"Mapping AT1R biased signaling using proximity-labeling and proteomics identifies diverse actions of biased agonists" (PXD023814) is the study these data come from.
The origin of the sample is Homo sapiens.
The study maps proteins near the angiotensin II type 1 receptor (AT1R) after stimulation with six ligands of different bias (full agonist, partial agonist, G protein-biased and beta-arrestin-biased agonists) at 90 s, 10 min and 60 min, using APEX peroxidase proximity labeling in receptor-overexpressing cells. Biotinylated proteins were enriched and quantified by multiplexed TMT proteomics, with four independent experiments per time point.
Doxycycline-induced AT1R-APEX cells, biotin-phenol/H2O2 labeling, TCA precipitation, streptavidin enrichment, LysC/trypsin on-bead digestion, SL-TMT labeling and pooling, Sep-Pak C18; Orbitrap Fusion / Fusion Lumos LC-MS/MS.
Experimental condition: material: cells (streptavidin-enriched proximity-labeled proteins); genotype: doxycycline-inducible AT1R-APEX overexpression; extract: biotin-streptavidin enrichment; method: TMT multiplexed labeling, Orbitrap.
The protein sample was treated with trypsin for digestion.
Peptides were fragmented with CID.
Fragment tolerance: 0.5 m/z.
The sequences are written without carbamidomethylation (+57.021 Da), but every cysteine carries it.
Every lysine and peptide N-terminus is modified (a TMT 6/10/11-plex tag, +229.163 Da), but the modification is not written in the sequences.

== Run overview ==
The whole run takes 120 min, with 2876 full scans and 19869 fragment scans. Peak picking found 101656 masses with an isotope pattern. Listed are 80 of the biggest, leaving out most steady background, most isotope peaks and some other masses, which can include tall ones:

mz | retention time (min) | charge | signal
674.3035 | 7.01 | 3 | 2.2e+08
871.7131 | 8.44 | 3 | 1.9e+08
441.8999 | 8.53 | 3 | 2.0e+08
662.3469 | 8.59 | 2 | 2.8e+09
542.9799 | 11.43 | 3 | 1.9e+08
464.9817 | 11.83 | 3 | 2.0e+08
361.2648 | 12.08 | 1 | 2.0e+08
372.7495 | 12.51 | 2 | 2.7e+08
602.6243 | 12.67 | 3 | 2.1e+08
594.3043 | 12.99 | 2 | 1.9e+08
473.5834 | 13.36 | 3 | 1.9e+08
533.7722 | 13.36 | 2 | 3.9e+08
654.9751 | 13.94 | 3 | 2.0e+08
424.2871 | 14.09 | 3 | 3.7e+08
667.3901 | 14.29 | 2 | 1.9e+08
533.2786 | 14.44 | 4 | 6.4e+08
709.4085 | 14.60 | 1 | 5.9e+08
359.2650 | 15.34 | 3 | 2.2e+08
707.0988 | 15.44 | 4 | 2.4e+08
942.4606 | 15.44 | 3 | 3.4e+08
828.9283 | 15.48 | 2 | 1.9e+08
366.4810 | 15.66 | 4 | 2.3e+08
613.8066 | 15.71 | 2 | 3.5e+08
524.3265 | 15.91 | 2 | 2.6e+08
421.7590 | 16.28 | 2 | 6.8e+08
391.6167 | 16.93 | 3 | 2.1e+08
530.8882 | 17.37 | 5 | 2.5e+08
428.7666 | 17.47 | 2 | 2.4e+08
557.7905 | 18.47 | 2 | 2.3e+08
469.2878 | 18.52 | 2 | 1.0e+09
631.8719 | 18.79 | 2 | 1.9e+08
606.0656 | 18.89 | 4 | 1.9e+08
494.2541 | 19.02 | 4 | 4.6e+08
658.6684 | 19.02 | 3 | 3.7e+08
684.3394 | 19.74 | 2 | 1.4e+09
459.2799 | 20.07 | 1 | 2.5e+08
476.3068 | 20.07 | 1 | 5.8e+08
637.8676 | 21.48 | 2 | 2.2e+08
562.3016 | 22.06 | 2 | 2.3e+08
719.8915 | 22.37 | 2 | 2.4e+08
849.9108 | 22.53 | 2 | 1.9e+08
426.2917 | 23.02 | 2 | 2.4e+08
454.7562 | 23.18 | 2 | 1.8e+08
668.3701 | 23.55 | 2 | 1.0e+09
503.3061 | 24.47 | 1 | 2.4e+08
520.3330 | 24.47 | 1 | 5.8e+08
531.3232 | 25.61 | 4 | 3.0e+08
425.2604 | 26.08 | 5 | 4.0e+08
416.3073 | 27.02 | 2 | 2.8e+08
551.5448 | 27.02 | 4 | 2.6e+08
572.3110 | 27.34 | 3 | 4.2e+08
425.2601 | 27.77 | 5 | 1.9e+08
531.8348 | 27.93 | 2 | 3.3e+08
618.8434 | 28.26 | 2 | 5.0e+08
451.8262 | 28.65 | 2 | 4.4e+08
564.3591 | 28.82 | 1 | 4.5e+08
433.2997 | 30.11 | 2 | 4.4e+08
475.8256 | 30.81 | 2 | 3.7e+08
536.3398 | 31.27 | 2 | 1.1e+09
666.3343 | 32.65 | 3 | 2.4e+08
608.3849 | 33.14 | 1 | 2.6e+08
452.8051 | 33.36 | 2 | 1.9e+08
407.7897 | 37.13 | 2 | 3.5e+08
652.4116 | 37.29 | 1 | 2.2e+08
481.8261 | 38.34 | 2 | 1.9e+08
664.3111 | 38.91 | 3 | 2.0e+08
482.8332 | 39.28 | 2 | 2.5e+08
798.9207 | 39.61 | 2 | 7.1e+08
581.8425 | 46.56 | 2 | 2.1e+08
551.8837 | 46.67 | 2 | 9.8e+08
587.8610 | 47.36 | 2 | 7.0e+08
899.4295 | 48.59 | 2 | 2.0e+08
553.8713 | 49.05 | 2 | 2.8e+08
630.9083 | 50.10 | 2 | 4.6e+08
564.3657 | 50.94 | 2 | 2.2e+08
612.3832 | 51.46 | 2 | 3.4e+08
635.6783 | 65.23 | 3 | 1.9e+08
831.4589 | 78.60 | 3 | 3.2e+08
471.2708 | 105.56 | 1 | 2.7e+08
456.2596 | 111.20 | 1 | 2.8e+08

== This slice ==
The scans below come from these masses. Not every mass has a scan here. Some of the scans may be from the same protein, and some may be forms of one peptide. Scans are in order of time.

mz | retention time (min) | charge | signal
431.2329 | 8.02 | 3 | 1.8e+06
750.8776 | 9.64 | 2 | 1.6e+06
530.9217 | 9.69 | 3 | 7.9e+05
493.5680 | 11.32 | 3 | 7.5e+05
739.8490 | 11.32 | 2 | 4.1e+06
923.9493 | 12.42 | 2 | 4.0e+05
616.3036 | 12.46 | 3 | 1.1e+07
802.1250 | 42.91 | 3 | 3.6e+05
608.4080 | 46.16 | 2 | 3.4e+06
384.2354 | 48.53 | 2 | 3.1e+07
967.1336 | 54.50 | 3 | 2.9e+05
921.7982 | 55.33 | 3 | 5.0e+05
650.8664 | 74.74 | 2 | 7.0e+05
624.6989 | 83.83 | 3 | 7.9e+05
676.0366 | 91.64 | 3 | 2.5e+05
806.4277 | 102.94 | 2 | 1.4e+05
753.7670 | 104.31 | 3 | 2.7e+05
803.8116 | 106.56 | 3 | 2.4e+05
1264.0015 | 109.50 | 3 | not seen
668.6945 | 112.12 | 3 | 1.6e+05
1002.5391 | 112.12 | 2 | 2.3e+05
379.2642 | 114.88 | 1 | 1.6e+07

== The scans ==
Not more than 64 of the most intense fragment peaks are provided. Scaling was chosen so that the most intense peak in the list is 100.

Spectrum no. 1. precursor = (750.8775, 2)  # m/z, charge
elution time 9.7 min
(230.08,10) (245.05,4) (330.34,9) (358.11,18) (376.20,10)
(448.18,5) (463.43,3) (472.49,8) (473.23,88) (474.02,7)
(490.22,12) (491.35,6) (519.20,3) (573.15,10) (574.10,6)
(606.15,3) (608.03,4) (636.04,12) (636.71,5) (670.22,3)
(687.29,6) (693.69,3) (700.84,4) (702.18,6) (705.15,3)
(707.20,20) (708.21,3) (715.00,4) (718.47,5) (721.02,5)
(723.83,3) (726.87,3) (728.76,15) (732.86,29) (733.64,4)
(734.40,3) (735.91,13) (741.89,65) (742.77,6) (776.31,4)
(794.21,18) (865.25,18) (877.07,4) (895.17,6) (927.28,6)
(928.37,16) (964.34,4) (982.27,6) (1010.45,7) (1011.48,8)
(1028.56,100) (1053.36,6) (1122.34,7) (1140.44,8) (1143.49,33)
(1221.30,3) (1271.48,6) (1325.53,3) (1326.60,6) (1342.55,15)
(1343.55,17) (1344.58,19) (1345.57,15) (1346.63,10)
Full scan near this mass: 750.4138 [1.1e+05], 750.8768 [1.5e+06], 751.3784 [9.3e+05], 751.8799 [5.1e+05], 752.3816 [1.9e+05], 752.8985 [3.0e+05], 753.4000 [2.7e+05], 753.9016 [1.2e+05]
Peak identities: 448.18: y4, 519.20: y5 +A, 606.15: y6 +S, 865.25: y9 +AST, 1028.56: y10 +Y, 1143.49: y11 +D, 358.11: b1 +Q, 473.23: b2 +D, 636.04: b3 +Y, 895.17: b6 +AST, 982.27: b7 +S, 1053.36: b8 +A, 1140.44: b9 +S, 1326.60: b11 +VS, 245.05: y2-NH3, 1010.45: y10-H2O, 964.34: b7-H2O, 1122.34: b9-H2O, 707.20: b4 or y7, 794.21: b5 or y8, 741.89: parent-H2O++
Top candidate: QDYASTSASVSR
Certainty: 99%
Source protein: SLAIN motif-containing protein 1 (SLAIN1, Q8ND83)

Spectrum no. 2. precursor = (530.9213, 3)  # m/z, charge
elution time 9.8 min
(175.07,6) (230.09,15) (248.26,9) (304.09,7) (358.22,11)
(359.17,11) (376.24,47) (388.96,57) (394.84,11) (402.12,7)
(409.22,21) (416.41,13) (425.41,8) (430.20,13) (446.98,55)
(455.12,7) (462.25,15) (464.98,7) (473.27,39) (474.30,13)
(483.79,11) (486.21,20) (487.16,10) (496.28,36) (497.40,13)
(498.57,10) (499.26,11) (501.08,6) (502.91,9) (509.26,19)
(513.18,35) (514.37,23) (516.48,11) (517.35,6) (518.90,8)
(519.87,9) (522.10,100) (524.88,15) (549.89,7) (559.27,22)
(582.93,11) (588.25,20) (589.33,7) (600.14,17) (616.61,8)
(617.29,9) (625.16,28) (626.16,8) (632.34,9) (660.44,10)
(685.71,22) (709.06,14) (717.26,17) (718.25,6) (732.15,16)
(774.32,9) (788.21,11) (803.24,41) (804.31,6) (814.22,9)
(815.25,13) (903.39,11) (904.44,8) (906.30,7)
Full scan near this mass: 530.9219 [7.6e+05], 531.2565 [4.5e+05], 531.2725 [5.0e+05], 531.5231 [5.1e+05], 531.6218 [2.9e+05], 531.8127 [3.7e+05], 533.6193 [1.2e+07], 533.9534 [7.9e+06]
Peak identities: 175.07: y1 +R, 409.22: y3 +PH, 496.28: y4 +S, 625.16: y5 +E, 788.21: y6 +Y, 394.84: y6++, 430.20: y7++ +A, 358.22: b1 +Q, 486.21: b2 +Q, 732.15: b4 +MD, 803.24: b5 +A, 402.12: b5++, 483.79: b6++ +Y, 709.06: b10++, 304.09: y5-H2O++, 600.14: b3-NH3, 617.29: b3 or y10++, 524.88: parent-H2O+++, 497.40: y4 13C, 626.16: y5 13C, 804.31: b5 13C
Top candidate: QQMDAYESPHR
Certainty: 99%
Source protein: SH3 domain-binding protein 4 (SH3BP4, Q9P0V3)

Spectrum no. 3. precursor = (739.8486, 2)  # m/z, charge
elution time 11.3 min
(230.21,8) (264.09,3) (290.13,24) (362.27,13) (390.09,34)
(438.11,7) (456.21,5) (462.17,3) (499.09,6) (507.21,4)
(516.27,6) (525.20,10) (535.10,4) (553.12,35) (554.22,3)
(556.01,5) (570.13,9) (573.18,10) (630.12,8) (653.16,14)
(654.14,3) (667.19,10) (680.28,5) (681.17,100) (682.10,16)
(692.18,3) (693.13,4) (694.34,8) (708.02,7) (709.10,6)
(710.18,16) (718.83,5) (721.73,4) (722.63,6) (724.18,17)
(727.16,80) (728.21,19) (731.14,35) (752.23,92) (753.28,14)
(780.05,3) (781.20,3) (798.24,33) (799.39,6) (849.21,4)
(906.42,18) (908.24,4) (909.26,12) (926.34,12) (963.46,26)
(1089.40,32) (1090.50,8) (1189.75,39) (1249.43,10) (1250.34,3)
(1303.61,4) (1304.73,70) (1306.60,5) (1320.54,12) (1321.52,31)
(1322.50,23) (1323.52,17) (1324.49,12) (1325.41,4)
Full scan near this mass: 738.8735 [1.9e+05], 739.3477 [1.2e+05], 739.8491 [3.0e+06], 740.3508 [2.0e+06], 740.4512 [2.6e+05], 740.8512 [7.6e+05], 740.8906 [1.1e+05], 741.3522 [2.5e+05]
Peak identities: 290.13: y2 +DR, 516.27: y4 +PE, 573.18: y5 +G, 630.12: y6 +G, 727.16: y7 +P, 798.24: y8 +A, 926.34: y9 +Q, 1089.40: y10 +Y, 390.09: b1 +C, 553.12: b2 +Y, 681.17: b3 +Q, 752.23: b4 +A, 849.21: b5 +P, 906.42: b6 +G, 963.46: b7 +G, 1304.73: b10 +PED, 499.09: y4-NH3, 556.01: y5-NH3, 710.18: y7-NH3, 781.20: y8-NH3, 908.24: y9-H2O, 909.26: y9-NH3, 535.10: b2-H2O, 362.27: a1, 525.20: a2, 653.16: a3, 724.18: a4, 731.14: parent-H2O++, 554.22: b2 13C, 682.10: b3 13C, 728.21: y7 13C, 753.28: b4 13C, 799.39: y8 13C, 1090.50: y10 13C
Top candidate: CYQAPGGPEDR
Certainty: 99%
Source protein: Thyroid receptor-interacting protein 6 (TRIP6, Q15654)

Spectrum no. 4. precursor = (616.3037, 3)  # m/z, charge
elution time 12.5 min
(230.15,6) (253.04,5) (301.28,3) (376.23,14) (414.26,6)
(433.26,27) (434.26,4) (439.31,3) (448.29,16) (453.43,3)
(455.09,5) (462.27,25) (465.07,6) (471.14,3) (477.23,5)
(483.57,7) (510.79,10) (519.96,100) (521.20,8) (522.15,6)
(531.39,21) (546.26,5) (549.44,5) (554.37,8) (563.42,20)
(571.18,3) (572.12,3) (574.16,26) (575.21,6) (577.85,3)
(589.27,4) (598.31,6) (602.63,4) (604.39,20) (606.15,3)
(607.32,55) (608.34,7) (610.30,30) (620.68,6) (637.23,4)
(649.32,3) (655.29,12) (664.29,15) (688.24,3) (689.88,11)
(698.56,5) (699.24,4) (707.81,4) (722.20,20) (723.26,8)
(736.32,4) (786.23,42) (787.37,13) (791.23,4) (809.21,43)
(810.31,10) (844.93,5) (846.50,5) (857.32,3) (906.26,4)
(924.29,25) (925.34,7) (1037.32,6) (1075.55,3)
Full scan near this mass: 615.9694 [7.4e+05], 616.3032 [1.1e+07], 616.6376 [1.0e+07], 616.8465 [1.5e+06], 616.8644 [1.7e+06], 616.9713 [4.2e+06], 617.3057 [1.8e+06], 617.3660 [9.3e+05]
Peak identities: 376.23: y1 +K, 433.26: y2 +G, 607.32: y4 +SS, 722.20: y5 +D, 809.21: y6 +S, 924.29: y7 +D, 531.39: y8++ +H, 637.23: y10++ +PD, 414.26: b2 +AL, 574.16: b3 +C, 786.23: b5 +PD, 462.27: b6++ +H, 563.42: b8++ +DS, 620.68: b9++ +D, 664.29: b10++ +S, 707.81: b11++ +S, 736.32: b12++ +G, 510.79: b7-H2O++, 554.37: b8-H2O++, 655.29: b10-H2O++, 546.26: a3, 519.96: b7++ or y3, 610.30: parent-H2O+++, 434.26: y2 13C, 575.21: b3 13C, 608.34: y4 13C, 723.26: y5 13C, 787.37: b5 13C, 810.31: y6 13C, 925.34: y7 13C
Top candidate: ALCPDHDSDSSGK
Certainty: 99%
Source protein: Zinc transporter ZIP6 (SLC39A6, Q13433)

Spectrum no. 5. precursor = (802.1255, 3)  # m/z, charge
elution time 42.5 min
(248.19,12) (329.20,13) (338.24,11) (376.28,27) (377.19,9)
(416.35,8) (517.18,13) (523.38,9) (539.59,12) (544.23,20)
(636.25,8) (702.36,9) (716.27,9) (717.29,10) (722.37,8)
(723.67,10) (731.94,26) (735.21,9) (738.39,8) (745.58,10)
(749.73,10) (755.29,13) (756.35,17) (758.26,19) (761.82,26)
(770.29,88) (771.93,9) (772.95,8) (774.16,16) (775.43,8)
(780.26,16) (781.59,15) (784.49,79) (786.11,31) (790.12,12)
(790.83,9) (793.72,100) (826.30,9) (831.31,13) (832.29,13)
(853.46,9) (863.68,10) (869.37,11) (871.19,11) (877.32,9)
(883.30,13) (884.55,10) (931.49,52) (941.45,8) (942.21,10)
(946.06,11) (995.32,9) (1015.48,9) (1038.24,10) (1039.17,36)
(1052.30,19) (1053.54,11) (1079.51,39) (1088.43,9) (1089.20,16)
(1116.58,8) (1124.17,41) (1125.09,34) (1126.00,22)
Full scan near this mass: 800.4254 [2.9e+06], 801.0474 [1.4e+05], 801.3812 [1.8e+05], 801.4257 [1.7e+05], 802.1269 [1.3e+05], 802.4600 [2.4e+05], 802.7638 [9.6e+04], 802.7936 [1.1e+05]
Peak identities: -
Top candidate: not identified

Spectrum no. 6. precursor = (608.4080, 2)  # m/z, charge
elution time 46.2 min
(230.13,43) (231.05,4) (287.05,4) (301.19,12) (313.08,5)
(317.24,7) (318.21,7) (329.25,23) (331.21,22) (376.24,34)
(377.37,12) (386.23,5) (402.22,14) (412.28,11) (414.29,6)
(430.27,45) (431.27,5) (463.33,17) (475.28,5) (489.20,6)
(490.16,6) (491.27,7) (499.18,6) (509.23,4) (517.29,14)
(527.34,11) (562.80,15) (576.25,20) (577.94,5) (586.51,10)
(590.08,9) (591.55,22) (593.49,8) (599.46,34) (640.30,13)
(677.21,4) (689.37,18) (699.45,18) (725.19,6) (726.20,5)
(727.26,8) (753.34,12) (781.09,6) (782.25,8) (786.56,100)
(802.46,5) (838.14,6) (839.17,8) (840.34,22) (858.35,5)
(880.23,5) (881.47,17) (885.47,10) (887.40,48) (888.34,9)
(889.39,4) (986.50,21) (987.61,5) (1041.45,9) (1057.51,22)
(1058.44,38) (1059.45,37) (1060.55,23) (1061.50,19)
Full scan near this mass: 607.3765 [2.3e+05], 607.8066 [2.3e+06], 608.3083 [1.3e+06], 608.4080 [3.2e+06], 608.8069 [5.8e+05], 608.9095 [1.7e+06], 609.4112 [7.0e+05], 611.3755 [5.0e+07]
Peak identities: 376.24: y1 +K, 463.33: y2 +S, 576.25: y3 +L, 689.37: y4 +L, 786.56: y5 +P, 885.47: y6 +V, 331.21: b1 +T, 430.27: b2 +V, 527.34: b3 +P, 640.30: b4 +L, 753.34: b5 +L, 840.34: b6 +S, 412.28: b2-H2O, 509.23: b3-H2O, 402.22: a2, 499.18: a3, 599.46: parent-H2O++, 377.37: y1 13C, 431.27: b2 13C
Top candidate: TVPLLSK
Certainty: 98%
Source protein: Rac GTPase-activating protein 1 (RACGAP1, Q9H0H5)

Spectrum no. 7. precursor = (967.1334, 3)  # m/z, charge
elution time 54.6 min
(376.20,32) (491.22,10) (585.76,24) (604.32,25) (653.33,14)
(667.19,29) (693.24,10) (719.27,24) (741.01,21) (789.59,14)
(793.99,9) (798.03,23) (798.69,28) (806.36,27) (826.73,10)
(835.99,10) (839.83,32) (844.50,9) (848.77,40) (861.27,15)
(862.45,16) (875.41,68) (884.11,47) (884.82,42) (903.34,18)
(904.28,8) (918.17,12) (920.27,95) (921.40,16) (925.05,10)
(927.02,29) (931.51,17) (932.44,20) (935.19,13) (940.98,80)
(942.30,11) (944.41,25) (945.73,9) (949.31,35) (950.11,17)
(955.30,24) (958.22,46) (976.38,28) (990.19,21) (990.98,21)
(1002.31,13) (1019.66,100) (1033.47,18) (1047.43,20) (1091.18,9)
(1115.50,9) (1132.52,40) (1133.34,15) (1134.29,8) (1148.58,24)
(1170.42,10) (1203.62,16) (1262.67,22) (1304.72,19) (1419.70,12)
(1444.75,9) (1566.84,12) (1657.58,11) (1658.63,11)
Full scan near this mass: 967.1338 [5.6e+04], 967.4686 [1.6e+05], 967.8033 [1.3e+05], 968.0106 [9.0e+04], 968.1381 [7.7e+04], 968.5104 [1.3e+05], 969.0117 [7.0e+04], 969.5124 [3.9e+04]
Peak identities: 376.20: y1 +K, 491.22: y2 +D, 604.32: y3 +L, 806.36: y5 +SD, 920.27: y6 +N, 1132.52: y8 +IV, 1203.62: y9 +A, 1304.72: y10 +T, 653.33: y10++, 1419.70: y11 +D, 1566.84: y12 +F, 861.27: b5, 976.38: b6 +N[+0.9840], 1033.47: b7 +G, 1170.42: b8 +H, 585.76: b8++, 667.19: b9++ +Y, 741.01: b10++ +F, 848.77: b12++ +DT, 884.11: b13++ +A, 940.98: b14++ +I, 1047.43: b16++ +VN, 1091.18: b17++ +S, 1148.58: b18++ +D, 1262.67: b20++ +LD, 903.34: y6-NH3, 1115.50: y8-NH3, 925.05: y14-H2O++, 839.83: b12-H2O++, 875.41: b13-H2O++, 719.27: y4 or a4, 1019.66: y7 or y16++, 904.28: y6-NH3 13C, 921.40: y6 13C, 1133.34: y8 13C
Top candidate: EMEQNN[+0.9840]GHYFDTAIVNSDLDK
Certainty: 70%
Close rivals: EMEQN[+0.9840]NGHYFDTAIVNSDLDK (25%)
The site of the modification is ambiguous.
Source protein: Protein PALS1 (PALS1, Q8N3R9)

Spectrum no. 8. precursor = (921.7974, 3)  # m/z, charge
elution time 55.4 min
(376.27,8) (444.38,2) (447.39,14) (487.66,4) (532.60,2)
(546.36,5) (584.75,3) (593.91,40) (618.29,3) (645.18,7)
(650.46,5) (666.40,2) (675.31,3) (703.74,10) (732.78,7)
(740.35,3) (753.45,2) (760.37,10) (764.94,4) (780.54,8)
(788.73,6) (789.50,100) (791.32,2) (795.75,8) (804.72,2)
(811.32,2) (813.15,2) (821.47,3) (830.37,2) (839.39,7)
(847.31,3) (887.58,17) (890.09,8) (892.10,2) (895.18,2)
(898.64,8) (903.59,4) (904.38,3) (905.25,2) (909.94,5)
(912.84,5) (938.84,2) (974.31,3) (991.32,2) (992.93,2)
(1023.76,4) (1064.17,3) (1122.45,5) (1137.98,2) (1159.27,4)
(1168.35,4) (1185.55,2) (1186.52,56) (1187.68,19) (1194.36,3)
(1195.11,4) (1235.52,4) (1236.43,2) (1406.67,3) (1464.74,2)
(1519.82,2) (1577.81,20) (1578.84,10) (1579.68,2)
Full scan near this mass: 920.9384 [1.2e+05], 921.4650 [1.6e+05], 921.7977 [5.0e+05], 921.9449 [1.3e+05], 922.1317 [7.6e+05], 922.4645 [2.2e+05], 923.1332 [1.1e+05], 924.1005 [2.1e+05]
Peak identities: 376.27: y1 +K, 447.39: y2 +A, 546.36: y3 +V, 675.31: y4 +E, 887.58: y6 +PD, 444.38: y6++, 1186.52: y9 +PDS, 593.91: y9++, 650.46: y10++ +L, 764.94: y12++ +DN, 821.47: y13++ +I, 645.18: b4, 847.31: b6 +SD, 991.32: b8 +SG, 1122.45: b9 +M, 1235.52: b10 +I, 1464.74: b12 +DN, 1577.81: b13 +L, 789.50: b13++, 830.37: b6-NH3, 780.54: b13-H2O++, 1187.68: y9 13C, 1236.43: b10 13C, 1578.84: b13 13C
Top candidate: NSTLSDSGMIDNLPDSPDEVAK
Certainty: 98%
Source protein: SH3 domain-binding protein 4 (SH3BP4, Q9P0V3)

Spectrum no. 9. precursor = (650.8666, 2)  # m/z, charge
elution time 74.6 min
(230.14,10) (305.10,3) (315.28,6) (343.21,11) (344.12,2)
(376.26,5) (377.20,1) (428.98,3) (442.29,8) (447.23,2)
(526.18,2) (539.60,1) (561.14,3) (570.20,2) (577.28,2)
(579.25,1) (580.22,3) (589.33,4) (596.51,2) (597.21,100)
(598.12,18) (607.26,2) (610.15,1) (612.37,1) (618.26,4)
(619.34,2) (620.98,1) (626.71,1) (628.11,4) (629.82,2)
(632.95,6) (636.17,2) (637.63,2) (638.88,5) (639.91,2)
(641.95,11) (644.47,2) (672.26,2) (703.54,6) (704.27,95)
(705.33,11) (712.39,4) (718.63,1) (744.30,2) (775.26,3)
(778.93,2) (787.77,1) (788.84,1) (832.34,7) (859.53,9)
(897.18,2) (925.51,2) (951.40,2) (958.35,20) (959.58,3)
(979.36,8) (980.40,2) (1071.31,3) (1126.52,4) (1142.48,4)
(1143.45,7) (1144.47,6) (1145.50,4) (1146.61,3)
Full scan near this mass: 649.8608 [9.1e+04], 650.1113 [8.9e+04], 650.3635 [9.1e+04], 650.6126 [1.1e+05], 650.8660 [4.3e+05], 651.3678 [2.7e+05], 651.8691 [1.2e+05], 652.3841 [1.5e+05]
Peak identities: 597.21: y5, 712.39: y6 +D, 859.53: y7 +F, 958.35: y8 +V, 343.21: b1 +I, 442.29: b2 +V, 589.33: b3 +F, 704.27: b4 +D, 775.26: b5 +A, 832.34: b6 +G, 979.36: b7 +F, 1126.52: b8 +F, 305.10: y2-NH3, 580.22: y5-NH3, 315.28: a1, 951.40: a7, 641.95: parent-H2O++, 598.12: y5 13C, 705.33: b4 13C, 980.40: b7 13C
Top candidate: IVFDAGFFR
Certainty: 99%
Source protein: Disks large-associated protein 5 (DLGAP5, Q15398)

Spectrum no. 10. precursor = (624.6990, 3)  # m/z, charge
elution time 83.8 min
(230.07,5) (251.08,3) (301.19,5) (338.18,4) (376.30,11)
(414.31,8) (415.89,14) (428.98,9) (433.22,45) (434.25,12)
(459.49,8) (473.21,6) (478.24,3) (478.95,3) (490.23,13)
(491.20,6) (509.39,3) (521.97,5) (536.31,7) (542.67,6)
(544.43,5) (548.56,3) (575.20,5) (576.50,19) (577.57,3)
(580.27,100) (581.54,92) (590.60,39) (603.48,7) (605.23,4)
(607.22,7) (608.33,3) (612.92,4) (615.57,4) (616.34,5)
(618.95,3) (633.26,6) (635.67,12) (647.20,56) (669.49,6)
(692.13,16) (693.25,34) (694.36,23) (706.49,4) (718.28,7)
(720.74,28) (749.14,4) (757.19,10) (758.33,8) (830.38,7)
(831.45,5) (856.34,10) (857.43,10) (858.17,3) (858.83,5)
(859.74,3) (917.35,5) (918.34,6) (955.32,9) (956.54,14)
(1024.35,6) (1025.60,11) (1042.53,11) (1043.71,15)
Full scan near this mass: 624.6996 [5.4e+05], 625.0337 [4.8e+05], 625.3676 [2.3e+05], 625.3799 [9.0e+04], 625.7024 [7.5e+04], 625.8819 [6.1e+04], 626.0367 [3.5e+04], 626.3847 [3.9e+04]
Peak identities: 376.30: y1 +K, 433.22: y2 +G, 580.27: y3 +F, 693.25: y4 +L, 830.38: y5 +H, 415.89: y5++, 917.35: y6 +S, 459.49: y6++, 301.19: b1 +A, 414.31: b2 +L, 757.19: b5 +PDM, 856.34: b6 +V, 428.98: b6++, 955.32: b7 +V, 478.24: b7++, 1042.53: b8 +S, 590.60: b9++ +H, 647.20: b10++ +L, 581.54: b9-H2O++, 720.74: b11++ or y11-H2O++, 434.25: y2 13C
Top candidate: ALPDMVVSHLFGK
Certainty: 99%
Source protein: Protein NDRG1 (NDRG1, Q92597)

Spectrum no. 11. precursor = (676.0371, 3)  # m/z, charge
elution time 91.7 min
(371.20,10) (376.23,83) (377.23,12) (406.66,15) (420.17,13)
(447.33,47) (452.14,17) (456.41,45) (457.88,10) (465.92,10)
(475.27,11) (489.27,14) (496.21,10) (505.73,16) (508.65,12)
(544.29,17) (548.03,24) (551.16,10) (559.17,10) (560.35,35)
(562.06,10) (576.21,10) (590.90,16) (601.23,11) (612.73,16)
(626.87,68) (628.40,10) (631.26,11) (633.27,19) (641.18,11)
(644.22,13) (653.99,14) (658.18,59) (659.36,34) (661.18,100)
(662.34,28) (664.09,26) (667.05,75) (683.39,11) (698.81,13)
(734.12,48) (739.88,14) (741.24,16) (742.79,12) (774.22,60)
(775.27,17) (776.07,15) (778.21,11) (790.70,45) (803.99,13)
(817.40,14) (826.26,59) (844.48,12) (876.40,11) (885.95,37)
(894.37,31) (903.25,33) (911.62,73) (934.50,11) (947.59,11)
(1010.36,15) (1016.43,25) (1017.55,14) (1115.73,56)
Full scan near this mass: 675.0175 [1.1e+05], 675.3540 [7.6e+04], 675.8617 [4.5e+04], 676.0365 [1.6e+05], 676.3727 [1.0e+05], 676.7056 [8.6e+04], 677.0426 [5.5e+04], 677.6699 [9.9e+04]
Peak identities: 420.17: y4, 548.03: y5 +Q, 661.18: y6 +L, 774.22: y7 +I, 456.41: y8++ +H, 1010.36: y9 +V, 505.73: y9++, 562.06: y10++ +L, 601.23: b3 +EEL, 903.25: b6 +ACA, 1016.43: b7 +L, 626.87: b9++ +VH, 683.39: b10++ +I, 739.88: b11++ +L, 803.99: b12++ +Q, 644.22: y6-NH3 or a4, 662.34: y6 13C, 775.27: y7 13C, 1017.55: b7 13C
Top candidate: EELACALVHILQSTGR
Certainty: 99%
Source protein: Ras GTPase-activating protein nGAP (RASAL2, Q9UJF2)

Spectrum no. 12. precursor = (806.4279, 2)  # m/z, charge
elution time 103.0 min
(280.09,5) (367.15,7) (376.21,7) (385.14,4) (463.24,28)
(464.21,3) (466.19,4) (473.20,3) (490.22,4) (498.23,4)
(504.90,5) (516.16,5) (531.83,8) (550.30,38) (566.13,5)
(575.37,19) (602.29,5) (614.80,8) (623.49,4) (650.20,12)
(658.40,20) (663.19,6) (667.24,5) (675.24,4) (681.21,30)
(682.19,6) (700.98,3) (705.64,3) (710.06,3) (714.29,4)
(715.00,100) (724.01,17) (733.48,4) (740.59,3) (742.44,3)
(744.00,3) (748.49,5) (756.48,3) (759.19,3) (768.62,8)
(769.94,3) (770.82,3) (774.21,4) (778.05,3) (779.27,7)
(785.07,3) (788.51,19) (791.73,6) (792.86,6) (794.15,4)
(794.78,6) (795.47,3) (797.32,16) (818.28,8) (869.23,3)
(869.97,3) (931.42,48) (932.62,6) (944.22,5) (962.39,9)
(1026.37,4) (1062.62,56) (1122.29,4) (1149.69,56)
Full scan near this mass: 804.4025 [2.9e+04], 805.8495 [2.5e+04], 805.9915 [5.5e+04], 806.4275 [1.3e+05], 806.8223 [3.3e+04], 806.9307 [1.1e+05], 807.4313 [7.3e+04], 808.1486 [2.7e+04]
Peak identities: 463.24: y4, 550.30: y5 +S, 681.21: y6 +M, 962.39: y9 +PAI, 1122.29: y10 +C, 490.22: b2 +FL, 650.20: b3 +C, 818.28: b5 +PA, 931.42: b6 +I, 1062.62: b7 +M, 1149.69: b8 +S, 663.19: y6-H2O, 797.32: parent-H2O++, 464.21: y4 13C, 682.19: y6 13C
Top candidate: FLCPAIMSPSLF
Certainty: 99%
Source protein: Ras GTPase-activating protein nGAP (RASAL2, Q9UJF2) (or a close relative)

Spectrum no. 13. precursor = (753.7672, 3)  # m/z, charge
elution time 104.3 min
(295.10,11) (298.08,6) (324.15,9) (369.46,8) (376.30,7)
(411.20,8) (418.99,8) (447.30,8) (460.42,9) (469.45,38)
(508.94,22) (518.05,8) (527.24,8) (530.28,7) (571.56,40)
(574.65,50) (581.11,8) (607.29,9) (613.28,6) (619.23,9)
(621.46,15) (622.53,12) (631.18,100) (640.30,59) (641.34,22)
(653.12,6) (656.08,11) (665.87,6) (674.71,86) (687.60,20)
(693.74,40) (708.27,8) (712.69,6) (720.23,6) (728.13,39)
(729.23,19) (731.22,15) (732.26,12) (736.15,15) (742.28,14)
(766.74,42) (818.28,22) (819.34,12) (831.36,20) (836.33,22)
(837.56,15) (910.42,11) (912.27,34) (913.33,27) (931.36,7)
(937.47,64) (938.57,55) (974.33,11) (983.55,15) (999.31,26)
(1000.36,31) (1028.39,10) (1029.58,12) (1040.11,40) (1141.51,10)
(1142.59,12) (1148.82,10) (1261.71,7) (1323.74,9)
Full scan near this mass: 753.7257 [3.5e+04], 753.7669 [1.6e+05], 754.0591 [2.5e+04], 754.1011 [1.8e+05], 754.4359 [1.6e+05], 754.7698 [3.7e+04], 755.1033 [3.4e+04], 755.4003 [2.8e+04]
Peak identities: 295.10: y2 +LY, 581.11: y5 +SAQ, 728.13: y6 +F, 912.27: y8 +PS, 999.31: y9 +S, 527.24: b3 +TPV, 640.30: b4 +L, 836.33: b6 +PV, 937.47: b7 +T, 574.65: b9++ +PI, 631.18: b10++ +L, 674.71: b11++ +S, 766.74: b13++ +PS, 1040.11: b18++, 641.34: b4 13C, 729.23: y6 13C
Top candidate: TPVLPVTPILSPSFSAQLY
Certainty: 99%
Source protein: Phosphatidylinositol 4-phosphate 3-kinase C2 domain-containing subunit alpha (PIK3C2A, O00443)

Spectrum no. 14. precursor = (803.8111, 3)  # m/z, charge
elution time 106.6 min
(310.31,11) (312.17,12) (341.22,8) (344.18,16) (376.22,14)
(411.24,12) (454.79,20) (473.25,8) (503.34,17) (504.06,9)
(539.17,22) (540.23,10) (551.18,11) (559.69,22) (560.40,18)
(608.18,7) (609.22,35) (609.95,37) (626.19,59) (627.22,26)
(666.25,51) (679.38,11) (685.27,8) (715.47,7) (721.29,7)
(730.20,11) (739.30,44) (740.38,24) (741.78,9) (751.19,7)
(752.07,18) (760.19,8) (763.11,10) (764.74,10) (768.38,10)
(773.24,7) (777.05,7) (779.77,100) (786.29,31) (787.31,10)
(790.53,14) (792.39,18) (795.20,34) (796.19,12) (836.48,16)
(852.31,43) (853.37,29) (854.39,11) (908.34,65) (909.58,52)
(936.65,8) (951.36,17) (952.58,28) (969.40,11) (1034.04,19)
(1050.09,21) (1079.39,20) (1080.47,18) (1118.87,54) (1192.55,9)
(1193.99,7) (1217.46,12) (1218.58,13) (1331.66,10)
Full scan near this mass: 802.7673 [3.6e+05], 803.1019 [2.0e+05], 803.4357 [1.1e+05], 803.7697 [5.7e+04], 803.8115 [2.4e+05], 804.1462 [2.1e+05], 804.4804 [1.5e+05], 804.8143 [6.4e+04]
Peak identities: 312.17: y2 +HR, 411.24: y3 +V, 539.17: y4 +Q, 626.19: y5 +S, 739.30: y6 +L, 852.31: y7 +L, 951.36: y8 +V, 1079.39: y9 +Q, 1192.55: y10 +L, 751.19: y13++ +PIV, 936.65: y16++ +EQL, 1034.04: y18++ +PP, 344.18: b1 +N, 795.20: b5, 908.34: b6 +L, 454.79: b6++, 503.34: b7++ +P, 1217.46: b9 +IV, 609.22: b9++, 666.25: b10++ +L, 779.77: b12++ +QV, 1050.09: b17++, 608.18: y5-H2O, 627.22: y5 13C, 740.38: y6 13C, 796.19: b5 13C, 853.37: y7 13C, 1080.47: y9 13C
Top candidate: NPPEQLPIVLQVLLSQVHR
Certainty: 99%
Source protein: Regulatory-associated protein of mTOR (RPTOR, Q8N122)

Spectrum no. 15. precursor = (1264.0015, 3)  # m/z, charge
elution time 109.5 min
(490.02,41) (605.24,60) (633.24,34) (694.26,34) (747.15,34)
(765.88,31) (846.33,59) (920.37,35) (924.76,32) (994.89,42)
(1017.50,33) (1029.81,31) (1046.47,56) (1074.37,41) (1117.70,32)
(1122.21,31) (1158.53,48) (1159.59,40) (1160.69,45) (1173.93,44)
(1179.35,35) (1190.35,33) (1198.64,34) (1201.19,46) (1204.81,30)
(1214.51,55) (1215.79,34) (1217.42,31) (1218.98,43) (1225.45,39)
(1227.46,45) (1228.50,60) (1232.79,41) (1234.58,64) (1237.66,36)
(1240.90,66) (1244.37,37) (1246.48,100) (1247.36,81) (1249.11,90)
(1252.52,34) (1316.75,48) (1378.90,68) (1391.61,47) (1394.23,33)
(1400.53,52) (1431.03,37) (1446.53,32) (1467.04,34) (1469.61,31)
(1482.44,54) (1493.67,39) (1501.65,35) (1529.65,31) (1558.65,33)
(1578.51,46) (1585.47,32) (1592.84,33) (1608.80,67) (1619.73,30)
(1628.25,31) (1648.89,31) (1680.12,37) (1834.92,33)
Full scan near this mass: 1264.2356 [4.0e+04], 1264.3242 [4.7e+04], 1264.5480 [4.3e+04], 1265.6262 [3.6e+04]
Peak identities: -
Top candidate: none found

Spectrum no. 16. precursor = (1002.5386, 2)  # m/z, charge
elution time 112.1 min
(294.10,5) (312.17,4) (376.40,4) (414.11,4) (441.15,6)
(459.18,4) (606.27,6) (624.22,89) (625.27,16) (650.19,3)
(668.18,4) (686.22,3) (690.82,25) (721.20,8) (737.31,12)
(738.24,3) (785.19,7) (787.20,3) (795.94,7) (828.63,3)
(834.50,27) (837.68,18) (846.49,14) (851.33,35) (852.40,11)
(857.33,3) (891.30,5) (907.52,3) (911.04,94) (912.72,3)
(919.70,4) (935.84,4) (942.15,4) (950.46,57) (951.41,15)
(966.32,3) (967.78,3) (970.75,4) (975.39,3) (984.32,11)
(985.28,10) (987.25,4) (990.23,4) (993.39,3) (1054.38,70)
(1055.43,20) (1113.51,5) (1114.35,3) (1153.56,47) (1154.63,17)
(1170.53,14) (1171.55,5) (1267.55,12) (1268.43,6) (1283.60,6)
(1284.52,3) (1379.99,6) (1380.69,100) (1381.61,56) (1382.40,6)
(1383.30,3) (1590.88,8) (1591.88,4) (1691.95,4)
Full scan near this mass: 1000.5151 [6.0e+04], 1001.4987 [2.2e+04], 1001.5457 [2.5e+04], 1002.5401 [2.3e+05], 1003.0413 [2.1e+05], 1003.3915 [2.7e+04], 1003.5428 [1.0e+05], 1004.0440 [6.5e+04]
Peak identities: 414.11: y3 +TFF, 624.22: y5 +PL, 737.31: y6 +L, 851.33: y7 +N, 950.46: y8 +V, 1113.51: y9 +Y, 1170.53: y10 +G, 1283.60: y11 +L, 650.19: b4, 721.20: b5 +A, 834.50: b6 +L, 891.30: b7 +G, 1054.38: b8 +Y, 1153.56: b9 +V, 1267.55: b10 +N, 1380.69: b11 +L, 1590.88: b13 +PL, 1691.95: b14 +T, 606.27: y5-H2O, 625.27: y5 13C, 738.24: y6 13C, 852.40: y7 13C, 951.41: y8 13C, 1055.43: b8 13C, 1114.35: y9 13C, 1154.63: b9 13C, 1171.55: y10 13C, 1268.43: b10 13C, 1284.52: y11 13C, 1381.61: b11 13C, 1591.88: b13 13C
Top candidate: SFADALGYVNLPLTFF
Certainty: 99%
Source protein: SH3 domain-binding protein 4 (SH3BP4, Q9P0V3)

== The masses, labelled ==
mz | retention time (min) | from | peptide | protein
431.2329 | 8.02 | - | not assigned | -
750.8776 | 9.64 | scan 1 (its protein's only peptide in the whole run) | QDYASTSASVSR | SLAIN1 (rests on one peptide)
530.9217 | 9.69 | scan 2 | QQMDAYESPHR | SH3BP4
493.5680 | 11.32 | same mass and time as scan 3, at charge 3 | CYQAPGGPEDR | TRIP6
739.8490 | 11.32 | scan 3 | CYQAPGGPEDR | TRIP6
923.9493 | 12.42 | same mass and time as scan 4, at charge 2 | ALCPDHDSDSSGK | SLC39A6
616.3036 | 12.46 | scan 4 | ALCPDHDSDSSGK | SLC39A6
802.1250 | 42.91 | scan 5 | not assigned | -
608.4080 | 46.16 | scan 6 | TVPLLSK | RACGAP1
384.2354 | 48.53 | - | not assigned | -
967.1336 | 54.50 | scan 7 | EMEQNN[+0.9840]GHYFDTAIVNSDLDK (site uncertain) | PALS1
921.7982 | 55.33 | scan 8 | NSTLSDSGMIDNLPDSPDEVAK | SH3BP4
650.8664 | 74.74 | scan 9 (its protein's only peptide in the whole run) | IVFDAGFFR | DLGAP5 (rests on one peptide)
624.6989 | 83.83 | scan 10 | ALPDMVVSHLFGK | NDRG1
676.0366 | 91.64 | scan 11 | EELACALVHILQSTGR | RASAL2
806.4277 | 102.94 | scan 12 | FLCPAIMSPSLF | RASAL2 (or a close relative)
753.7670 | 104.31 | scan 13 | TPVLPVTPILSPSFSAQLY | PIK3C2A
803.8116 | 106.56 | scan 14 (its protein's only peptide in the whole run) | NPPEQLPIVLQVLLSQVHR | RPTOR (rests on one peptide)
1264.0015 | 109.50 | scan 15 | not assigned | -
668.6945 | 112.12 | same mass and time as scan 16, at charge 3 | SFADALGYVNLPLTFF | SH3BP4
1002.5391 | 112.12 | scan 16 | SFADALGYVNLPLTFF | SH3BP4
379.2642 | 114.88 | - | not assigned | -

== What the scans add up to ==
- Scans 2, 8 and 16: 3 peptides of SH3 domain-binding protein 4 (SH3BP4, Q9P0V3). These scans cover residues 116-137, 771-786 and 870-880 of its 963 residues.
- Scans 11 and 12: 2 peptides of Ras GTPase-activating protein nGAP (RASAL2, Q9UJF2). These scans cover residues 329-344 and 481-492 of its 1139 residues. 1 of the peptides could also come from a close relative.